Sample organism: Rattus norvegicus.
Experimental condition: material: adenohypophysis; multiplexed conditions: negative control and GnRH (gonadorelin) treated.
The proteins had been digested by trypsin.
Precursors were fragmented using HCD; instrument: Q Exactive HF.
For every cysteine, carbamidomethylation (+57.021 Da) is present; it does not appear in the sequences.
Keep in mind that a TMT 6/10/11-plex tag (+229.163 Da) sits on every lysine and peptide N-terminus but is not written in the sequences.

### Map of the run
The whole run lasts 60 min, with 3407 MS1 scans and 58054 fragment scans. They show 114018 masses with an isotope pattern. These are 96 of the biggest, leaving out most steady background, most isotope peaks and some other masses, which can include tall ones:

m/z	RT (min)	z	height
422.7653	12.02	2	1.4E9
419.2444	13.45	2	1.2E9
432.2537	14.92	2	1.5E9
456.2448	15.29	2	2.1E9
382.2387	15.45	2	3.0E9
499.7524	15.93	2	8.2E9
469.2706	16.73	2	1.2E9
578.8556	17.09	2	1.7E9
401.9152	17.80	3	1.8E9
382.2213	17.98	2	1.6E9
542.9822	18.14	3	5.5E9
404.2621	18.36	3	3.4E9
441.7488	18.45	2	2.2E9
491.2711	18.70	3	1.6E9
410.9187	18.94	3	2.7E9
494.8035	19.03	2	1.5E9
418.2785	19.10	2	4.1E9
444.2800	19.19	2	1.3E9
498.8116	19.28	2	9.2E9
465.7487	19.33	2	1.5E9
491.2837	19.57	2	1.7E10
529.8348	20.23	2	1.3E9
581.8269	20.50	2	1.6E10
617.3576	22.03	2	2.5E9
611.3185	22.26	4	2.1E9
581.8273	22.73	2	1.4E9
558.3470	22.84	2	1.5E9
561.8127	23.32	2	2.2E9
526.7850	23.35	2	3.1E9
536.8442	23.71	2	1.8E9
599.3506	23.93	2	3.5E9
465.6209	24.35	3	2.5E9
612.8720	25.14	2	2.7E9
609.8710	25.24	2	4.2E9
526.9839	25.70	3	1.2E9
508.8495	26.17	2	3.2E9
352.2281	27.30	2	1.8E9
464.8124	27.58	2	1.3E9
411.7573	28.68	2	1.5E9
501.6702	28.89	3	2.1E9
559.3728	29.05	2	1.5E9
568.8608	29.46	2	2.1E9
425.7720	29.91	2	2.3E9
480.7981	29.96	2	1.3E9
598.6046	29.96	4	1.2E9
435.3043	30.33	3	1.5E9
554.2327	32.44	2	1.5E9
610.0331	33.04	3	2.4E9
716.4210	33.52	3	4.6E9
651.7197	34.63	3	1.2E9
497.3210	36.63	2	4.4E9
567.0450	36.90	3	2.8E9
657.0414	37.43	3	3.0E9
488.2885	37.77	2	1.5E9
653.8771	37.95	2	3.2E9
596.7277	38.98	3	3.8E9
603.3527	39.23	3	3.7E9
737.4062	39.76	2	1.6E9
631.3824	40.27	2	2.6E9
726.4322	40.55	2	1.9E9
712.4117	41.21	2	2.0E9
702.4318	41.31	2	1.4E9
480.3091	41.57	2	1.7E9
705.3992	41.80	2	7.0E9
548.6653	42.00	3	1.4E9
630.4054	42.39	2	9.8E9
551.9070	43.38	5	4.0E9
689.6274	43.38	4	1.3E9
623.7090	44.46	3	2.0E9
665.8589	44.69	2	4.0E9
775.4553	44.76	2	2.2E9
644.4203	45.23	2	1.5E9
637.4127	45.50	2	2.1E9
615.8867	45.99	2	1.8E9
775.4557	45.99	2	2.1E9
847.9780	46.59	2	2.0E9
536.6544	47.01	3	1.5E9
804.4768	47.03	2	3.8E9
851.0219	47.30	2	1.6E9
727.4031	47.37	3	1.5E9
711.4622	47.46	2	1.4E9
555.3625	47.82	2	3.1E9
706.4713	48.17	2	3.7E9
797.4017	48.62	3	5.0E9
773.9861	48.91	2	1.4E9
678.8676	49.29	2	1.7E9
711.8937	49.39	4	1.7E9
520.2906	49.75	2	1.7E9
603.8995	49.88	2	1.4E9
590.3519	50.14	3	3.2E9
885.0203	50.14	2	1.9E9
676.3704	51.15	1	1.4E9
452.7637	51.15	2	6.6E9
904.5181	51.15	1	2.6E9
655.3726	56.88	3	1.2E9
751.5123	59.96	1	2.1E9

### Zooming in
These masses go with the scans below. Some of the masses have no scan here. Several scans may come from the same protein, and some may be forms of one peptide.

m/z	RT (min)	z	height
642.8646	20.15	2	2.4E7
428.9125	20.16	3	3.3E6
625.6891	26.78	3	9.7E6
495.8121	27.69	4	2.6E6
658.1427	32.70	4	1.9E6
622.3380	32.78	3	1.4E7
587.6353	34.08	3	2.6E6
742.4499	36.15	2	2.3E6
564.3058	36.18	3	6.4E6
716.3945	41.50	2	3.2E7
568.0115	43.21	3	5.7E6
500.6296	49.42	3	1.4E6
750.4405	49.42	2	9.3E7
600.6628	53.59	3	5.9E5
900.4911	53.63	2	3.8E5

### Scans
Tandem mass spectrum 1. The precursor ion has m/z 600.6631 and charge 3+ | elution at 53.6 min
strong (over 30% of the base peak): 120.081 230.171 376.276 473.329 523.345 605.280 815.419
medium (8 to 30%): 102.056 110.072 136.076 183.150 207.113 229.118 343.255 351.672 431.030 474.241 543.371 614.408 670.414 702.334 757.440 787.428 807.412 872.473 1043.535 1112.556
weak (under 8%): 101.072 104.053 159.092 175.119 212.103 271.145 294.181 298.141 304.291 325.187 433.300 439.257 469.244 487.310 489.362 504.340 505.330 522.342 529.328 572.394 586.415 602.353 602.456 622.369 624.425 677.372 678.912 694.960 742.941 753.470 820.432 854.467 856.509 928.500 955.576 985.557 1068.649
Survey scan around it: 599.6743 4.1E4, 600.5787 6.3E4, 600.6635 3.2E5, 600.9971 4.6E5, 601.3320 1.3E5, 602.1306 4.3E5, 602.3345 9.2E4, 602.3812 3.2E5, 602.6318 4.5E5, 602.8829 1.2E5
Identified fragments:
m/z 376.276: y1
m/z 523.345: y2
m/z 670.414: y3
m/z 757.440: y4
m/z 872.473: y5
m/z 985.557: y6
m/z 474.241: b2
m/z 605.280: b3
m/z 702.334: b4
m/z 815.419: b5
m/z 928.500: b6
m/z 1043.535: b7
m/z 854.467: y5-H2O
m/z 1112.556: b8-H2O
m/z 787.428: a5
m/z 229.118: internal IN[Deamidated]
m/z 439.257: internal PIIN[Deamidated]
m/z 102.056: imm(E)
m/z 104.053: imm(M)
m/z 120.081: imm(F)
m/z 230.171: tag ion
Likeliest peptide: EDMPIIN[Deamidated]SFFK
Posterior probability: 0.99
Source protein: MIA SH3 domain ER export factor 3 (Mia3, A0ABK0LMS4)

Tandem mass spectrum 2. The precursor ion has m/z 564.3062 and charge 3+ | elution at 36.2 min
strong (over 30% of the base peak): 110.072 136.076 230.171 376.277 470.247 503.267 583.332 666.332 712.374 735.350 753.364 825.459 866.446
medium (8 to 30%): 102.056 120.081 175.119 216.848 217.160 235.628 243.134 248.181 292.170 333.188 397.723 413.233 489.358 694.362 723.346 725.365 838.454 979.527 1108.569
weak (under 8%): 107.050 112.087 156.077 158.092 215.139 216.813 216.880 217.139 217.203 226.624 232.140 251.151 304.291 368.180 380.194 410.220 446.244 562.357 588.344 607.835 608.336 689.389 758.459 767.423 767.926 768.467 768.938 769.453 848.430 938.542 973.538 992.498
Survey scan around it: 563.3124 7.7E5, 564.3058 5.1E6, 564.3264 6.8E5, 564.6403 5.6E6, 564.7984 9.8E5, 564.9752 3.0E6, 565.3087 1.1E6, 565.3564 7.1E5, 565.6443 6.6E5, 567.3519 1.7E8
Identified fragments:
m/z 175.119: y1
m/z 232.140: y2
m/z 333.188: y3
m/z 470.247: y4
m/z 235.628: y4(2+)
m/z 583.332: y5
m/z 292.170: y5(2+)
m/z 712.374: y6
m/z 825.459: y7
m/z 413.233: y7(2+)
m/z 938.542: y8
m/z 503.267: b3
m/z 666.332: b4
m/z 753.364: b5
m/z 866.446: b6
m/z 979.527: b7
m/z 1108.569: b8
m/z 158.092: y1-NH3
m/z 226.624: y4-H2O(2+)
m/z 694.362: y6-H2O
m/z 735.350: b5-H2O
m/z 848.430: b6-H2O
m/z 725.365: a5
m/z 838.454: a6
m/z 215.139: internal LE-CO
m/z 243.134: internal LE
m/z 251.151: internal IH
m/z 380.194: internal EIH
m/z 102.056: imm(E)
m/z 110.072: imm(H)
m/z 112.087: imm(R-NH3)
m/z 136.076: imm(Y)
m/z 230.171: tag ion
Likeliest peptide: GTDYSILEIHTGR
Posterior probability: 0.99
Source protein: FAT atypical cadherin 1 (Fat1, A0A8I6AQL3)

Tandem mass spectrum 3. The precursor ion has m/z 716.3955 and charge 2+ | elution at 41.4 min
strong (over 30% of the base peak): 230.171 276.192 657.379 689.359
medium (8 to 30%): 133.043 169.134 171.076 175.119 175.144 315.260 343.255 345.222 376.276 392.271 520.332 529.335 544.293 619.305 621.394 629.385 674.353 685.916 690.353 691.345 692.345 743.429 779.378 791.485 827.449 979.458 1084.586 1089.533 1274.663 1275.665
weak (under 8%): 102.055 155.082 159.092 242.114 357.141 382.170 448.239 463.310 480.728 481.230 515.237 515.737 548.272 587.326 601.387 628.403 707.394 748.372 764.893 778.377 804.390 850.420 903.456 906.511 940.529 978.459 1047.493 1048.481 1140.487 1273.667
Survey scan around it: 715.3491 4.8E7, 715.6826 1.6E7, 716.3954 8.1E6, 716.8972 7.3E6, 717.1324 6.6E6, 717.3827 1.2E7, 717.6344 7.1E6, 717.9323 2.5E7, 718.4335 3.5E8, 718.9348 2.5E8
Identified fragments:
m/z 175.119: y1
m/z 345.222: y3
m/z 689.359: y7
m/z 804.390: y8
m/z 903.456: y9
m/z 1089.533: y10
m/z 343.255: b1
m/z 529.335: b2
m/z 628.403: b3
m/z 743.429: b4
m/z 315.260: a1
m/z 707.394: precursor-H2O(2+)
m/z 102.055: imm(E)
m/z 159.092: imm(W)
m/z 230.171: tag ion
Likeliest peptide: IWVDGTGEGLR
Posterior probability: 0.99
Source protein: Glutamine synthetase (Glul, P09606)

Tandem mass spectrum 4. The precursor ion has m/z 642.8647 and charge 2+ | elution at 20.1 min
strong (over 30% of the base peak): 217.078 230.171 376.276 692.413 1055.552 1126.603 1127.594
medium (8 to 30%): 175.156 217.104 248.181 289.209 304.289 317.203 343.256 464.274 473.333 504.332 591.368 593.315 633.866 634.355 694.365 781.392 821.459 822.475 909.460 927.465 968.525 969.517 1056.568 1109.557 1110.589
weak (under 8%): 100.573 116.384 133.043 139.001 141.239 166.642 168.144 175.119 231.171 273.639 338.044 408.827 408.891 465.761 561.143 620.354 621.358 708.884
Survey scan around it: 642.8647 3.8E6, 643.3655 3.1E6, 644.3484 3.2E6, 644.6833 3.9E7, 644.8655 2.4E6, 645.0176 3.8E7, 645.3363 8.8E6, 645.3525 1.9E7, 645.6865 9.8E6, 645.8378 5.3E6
Identified fragments:
m/z 376.276: y1
m/z 504.332: y2
m/z 591.368: y3
m/z 692.413: y4
m/z 821.459: y5
m/z 968.525: y6
m/z 317.203: b1
m/z 464.274: b2
m/z 593.315: b3
m/z 694.365: b4
m/z 781.392: b5
m/z 909.460: b6
m/z 289.209: a1
m/z 633.866: precursor-H2O(2+)
m/z 634.355: precursor-NH3(2+)
m/z 230.171: tag ion
Likeliest peptide: SFETSQK
Posterior probability: 0.99
Source protein: MIA SH3 domain ER export factor 3 (Mia3, A0ABK0LMS4)

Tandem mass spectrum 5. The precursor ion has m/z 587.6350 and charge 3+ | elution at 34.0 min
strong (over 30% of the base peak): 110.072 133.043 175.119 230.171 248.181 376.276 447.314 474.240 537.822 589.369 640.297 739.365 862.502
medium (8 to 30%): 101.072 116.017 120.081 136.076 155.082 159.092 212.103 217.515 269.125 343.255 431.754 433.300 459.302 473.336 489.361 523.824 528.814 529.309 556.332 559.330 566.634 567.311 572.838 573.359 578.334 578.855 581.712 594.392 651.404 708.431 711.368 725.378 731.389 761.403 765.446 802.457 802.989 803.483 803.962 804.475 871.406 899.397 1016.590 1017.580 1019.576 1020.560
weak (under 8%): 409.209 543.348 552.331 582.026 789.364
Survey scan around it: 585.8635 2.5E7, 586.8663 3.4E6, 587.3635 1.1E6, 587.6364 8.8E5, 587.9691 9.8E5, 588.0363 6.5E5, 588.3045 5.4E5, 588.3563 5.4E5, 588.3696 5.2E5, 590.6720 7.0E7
Identified fragments:
m/z 376.276: y1
m/z 447.314: y2
m/z 651.404: y4
m/z 708.431: y5
m/z 765.446: y6
m/z 862.502: y7
m/z 431.754: y7(2+)
m/z 640.297: b3
m/z 739.365: b4
m/z 899.397: b5
m/z 711.368: a4
m/z 871.406: a5
m/z 212.103: internal PGG
m/z 269.125: internal PGGG
m/z 120.081: imm(F)
m/z 133.043: imm(C(cam))
m/z 136.076: imm(Y)
m/z 230.171: tag ion
Likeliest peptide: YSCVCPGGGFAK
Posterior probability: 0.99
Source protein: FAT atypical cadherin 1 (Fat1, A0A8I6AQL3)

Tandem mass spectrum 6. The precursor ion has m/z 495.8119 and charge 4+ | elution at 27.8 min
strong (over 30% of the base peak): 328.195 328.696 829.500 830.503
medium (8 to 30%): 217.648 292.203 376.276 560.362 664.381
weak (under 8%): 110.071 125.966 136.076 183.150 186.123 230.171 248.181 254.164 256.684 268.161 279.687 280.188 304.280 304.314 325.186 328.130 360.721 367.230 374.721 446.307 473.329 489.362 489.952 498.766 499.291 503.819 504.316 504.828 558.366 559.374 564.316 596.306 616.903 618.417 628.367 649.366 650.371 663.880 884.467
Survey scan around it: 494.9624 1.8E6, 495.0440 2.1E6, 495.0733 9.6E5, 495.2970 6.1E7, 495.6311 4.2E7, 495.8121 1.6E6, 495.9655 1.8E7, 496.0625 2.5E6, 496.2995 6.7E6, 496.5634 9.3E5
Identified fragments:
m/z 376.276: y1
m/z 446.307: y4(2+)
m/z 503.819: y5(2+)
m/z 560.362: y6(2+)
m/z 616.903: y7(2+)
m/z 367.230: b1
m/z 268.161: b3(2+)
m/z 649.366: b4
m/z 325.186: b4(2+)
m/z 374.721: b5(2+)
m/z 110.071: imm(H)
m/z 230.171: tag ion
Likeliest peptide: HPANVILDTGKK
Posterior probability: 0.90
Source protein: MIA SH3 domain ER export factor 3 (Mia3, A0ABK0LMS4)

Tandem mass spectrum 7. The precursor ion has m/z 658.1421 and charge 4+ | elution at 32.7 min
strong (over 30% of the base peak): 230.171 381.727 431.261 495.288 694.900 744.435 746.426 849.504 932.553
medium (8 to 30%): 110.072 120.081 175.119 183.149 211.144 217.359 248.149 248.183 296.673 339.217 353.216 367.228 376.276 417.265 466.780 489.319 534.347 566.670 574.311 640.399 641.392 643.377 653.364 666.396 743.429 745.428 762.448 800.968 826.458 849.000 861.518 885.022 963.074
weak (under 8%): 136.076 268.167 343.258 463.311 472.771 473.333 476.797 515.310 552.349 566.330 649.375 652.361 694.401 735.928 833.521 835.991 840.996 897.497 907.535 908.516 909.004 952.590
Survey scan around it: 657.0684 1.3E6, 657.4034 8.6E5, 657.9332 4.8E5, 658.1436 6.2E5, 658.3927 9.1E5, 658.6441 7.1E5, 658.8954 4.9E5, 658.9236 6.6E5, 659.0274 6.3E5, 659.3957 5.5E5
Identified fragments:
m/z 376.276: y1
m/z 463.311: y2
m/z 534.347: y3
m/z 649.375: y4
m/z 746.426: y5
m/z 552.349: y6(2+)
m/z 666.396: y8(2+)
m/z 694.900: y9(2+)
m/z 744.435: y10(2+)
m/z 800.968: y11(2+)
m/z 849.504: y12(2+)
m/z 566.670: y12(3+)
m/z 885.022: y13(2+)
m/z 963.074: y15(2+)
m/z 367.228: b1
m/z 495.288: b2
m/z 248.149: b2(2+)
m/z 296.673: b3(2+)
m/z 353.216: b4(2+)
m/z 762.448: b5
m/z 381.727: b5(2+)
m/z 861.518: b6
m/z 431.261: b6(2+)
m/z 932.553: b7
m/z 466.780: b7(2+)
m/z 515.310: b8(2+)
m/z 735.928: y10-NH3(2+)
m/z 840.996: y12-NH3(2+)
m/z 745.428: b5-NH3
m/z 833.521: a6
m/z 183.149: internal PL-CO
m/z 211.144: internal PL
m/z 268.167: internal PLG
m/z 643.377: internal GNNK
m/z 110.072: imm(H)
m/z 230.171: tag ion
Likeliest peptide: HQPLGVAPLVGNNKPDASK
Posterior probability: 0.99
Source protein: MIA SH3 domain ER export factor 3 (Mia3, A0ABK0LMS4)

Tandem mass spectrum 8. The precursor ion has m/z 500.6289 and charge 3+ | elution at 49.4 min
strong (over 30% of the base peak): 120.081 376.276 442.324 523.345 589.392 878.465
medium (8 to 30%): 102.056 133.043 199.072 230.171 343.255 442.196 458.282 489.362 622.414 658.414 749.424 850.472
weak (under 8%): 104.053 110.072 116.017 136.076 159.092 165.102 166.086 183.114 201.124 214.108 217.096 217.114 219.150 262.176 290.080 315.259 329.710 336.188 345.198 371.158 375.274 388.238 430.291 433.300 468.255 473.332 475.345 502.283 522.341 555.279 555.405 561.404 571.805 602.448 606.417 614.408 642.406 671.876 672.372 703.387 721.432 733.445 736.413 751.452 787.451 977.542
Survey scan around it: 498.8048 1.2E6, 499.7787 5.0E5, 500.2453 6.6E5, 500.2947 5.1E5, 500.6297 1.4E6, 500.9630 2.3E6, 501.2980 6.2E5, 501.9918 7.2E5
Identified fragments:
m/z 376.276: y1
m/z 523.345: y2
m/z 262.176: y2(2+)
m/z 622.414: y3
m/z 751.452: y4
m/z 343.255: b1
m/z 442.324: b2
m/z 589.392: b3
m/z 749.424: b4
m/z 878.465: b5
m/z 977.542: b6
m/z 733.445: y4-H2O
m/z 315.259: a1
m/z 721.432: a4
m/z 850.472: a5
m/z 290.080: internal CE
m/z 102.056: imm(E)
m/z 120.081: imm(F)
m/z 133.043: imm(C(cam))
m/z 230.171: tag ion
Likeliest peptide: LVFCEVFK
Posterior probability: 0.99
Source protein: Glutamine synthetase (Glul, P09606)

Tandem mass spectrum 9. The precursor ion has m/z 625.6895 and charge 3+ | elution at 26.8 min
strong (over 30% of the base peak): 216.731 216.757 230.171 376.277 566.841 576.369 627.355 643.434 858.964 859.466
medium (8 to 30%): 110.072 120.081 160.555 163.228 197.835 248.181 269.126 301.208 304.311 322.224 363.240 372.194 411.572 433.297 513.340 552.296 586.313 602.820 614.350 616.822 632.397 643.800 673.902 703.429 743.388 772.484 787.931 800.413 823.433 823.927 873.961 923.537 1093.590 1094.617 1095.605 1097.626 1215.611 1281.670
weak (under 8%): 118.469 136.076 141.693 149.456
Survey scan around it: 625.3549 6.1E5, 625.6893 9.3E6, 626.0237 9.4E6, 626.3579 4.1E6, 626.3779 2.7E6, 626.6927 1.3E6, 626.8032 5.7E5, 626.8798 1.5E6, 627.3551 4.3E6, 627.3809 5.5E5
Identified fragments:
m/z 376.277: y1
m/z 643.434: y4
m/z 322.224: y4(2+)
m/z 772.484: y5
m/z 566.841: y8(2+)
m/z 787.931: y12(2+)
m/z 301.208: b1
m/z 614.350: b4
m/z 743.388: b5
m/z 800.413: b6
m/z 552.296: b8(2+)
m/z 616.822: b9(2+)
m/z 1215.611: b9-NH3
m/z 120.081: imm(F)
m/z 230.171: tag ion
Likeliest peptide: AGQQEGFREPGLK
Posterior probability: 0.99
Source protein: MIA SH3 domain ER export factor 3 (Mia3, A0ABK0LMS4)

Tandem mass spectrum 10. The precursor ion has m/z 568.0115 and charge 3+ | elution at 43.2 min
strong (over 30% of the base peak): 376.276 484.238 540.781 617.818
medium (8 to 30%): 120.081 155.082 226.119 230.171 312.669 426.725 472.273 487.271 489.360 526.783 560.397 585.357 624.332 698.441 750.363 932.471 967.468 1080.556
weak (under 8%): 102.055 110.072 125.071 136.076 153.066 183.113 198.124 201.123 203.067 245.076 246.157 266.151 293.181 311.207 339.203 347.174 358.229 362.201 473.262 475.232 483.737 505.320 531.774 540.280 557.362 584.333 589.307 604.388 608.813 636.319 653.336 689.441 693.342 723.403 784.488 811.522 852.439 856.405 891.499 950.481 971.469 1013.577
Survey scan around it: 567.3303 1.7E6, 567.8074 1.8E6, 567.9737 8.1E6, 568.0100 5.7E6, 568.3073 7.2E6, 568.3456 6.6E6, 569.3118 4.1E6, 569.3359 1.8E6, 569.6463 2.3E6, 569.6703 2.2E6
Identified fragments:
m/z 376.276: y1
m/z 489.360: y2
m/z 560.397: y3
m/z 689.441: y4
m/z 891.499: y6
m/z 358.229: b1
m/z 472.273: b2
m/z 585.357: b3
m/z 698.441: b4
m/z 811.522: b5
m/z 1013.577: b7
m/z 557.362: a3
m/z 102.055: imm(E)
m/z 230.171: tag ion
Likeliest peptide: QNLILSDEAIK
Posterior probability: 0.99
Source protein: MIA SH3 domain ER export factor 3 (Mia3, A0ABK0LMS4)

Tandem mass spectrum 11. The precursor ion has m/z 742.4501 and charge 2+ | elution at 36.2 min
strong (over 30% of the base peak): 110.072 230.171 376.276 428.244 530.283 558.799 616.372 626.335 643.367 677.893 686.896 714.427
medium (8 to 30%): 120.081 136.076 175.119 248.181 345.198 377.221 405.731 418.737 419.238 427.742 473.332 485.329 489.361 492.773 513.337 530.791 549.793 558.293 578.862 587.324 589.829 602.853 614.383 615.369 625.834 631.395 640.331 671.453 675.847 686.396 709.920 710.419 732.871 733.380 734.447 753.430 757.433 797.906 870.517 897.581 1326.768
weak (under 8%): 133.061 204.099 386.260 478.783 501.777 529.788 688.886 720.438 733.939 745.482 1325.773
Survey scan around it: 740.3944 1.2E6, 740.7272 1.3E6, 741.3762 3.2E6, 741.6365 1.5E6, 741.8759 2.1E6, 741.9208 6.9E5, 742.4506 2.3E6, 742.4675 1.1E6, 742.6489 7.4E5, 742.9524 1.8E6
Identified fragments:
m/z 376.276: y1
m/z 513.337: y2
m/z 614.383: y3
m/z 897.581: y6
m/z 345.198: b1
m/z 587.324: b3
m/z 686.396: b4
m/z 757.433: b5
m/z 870.517: b6
m/z 733.939: precursor-NH3(2+)
m/z 110.072: imm(H)
m/z 230.171: tag ion
Likeliest peptide: DLEVALTHK
Posterior probability: 0.99
Source protein: MIA SH3 domain ER export factor 3 (Mia3, A0ABK0LMS4)

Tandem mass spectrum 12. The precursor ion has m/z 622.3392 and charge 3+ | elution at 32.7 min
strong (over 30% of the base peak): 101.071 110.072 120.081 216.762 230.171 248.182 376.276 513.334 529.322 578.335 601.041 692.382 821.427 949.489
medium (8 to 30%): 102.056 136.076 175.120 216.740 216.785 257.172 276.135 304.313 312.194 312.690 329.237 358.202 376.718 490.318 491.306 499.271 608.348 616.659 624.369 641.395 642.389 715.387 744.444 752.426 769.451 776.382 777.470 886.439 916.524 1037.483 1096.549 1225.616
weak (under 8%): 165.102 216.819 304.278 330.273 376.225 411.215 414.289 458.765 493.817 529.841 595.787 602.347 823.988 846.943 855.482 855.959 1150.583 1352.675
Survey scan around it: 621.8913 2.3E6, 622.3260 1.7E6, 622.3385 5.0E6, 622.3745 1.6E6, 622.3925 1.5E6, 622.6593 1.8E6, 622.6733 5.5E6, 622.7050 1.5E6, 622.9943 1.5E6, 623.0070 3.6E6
Identified fragments:
m/z 376.276: y1
m/z 513.334: y2
m/z 257.172: y2(2+)
m/z 641.395: y3
m/z 769.451: y4
m/z 916.524: y5
m/z 458.765: y5(2+)
m/z 414.289: b2
m/z 529.322: b3
m/z 692.382: b4
m/z 821.427: b5
m/z 949.489: b6
m/z 1096.549: b7
m/z 1352.675: b9
m/z 624.369: y3-NH3
m/z 312.690: y3-NH3(2+)
m/z 752.426: y4-NH3
m/z 376.718: y4-NH3(2+)
m/z 616.659: precursor-NH3(3+)
m/z 276.135: internal QF
m/z 101.071: imm(Q)
m/z 102.056: imm(E)
m/z 110.072: imm(H)
m/z 120.081: imm(F)
m/z 136.076: imm(Y)
m/z 230.171: tag ion
Likeliest peptide: ALDYEQFQQHK
Posterior probability: 0.99
Source protein: FAT atypical cadherin 1 (Fat1, A0A8I6AQL3)

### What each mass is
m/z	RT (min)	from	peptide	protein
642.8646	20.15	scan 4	SFETSQK	Mia3
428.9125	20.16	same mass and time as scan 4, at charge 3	SFETSQK	Mia3
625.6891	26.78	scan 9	AGQQEGFREPGLK	Mia3
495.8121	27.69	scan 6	HPANVILDTGKK	Mia3
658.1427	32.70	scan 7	HQPLGVAPLVGNNKPDASK	Mia3
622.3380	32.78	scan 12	ALDYEQFQQHK	Fat1
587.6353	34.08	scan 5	YSCVCPGGGFAK	Fat1
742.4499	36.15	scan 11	DLEVALTHK	Mia3
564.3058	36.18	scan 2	GTDYSILEIHTGR	Fat1
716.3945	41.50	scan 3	IWVDGTGEGLR	Glul
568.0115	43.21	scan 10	QNLILSDEAIK	Mia3
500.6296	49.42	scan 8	LVFCEVFK	Glul
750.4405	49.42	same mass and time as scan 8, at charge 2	LVFCEVFK	Glul
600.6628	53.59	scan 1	EDMPIIN[Deamidated]SFFK	Mia3
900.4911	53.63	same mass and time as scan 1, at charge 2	EDMPIIN[Deamidated]SFFK	Mia3

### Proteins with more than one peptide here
- Scans 1, 4, 6, 7, 9, 10 and 11: 7 peptides of MIA SH3 domain ER export factor 3 (Mia3, A0ABK0LMS4). These scans cover residues 561-579, 594-606, 765-776, 908-918, 1320-1330 and 1449-1464 of its 1968 residues.
- Scans 2, 5 and 12: 3 peptides of FAT atypical cadherin 1 (Fat1, A0A8I6AQL3). These scans cover residues 2371-2381, 3838-3849 and 3897-3909 of its 4644 residues.
- Scans 3 and 8: 2 peptides of Glutamine synthetase (Glul, P09606). These scans cover residues 31-41 and 96-103 of its 373 residues.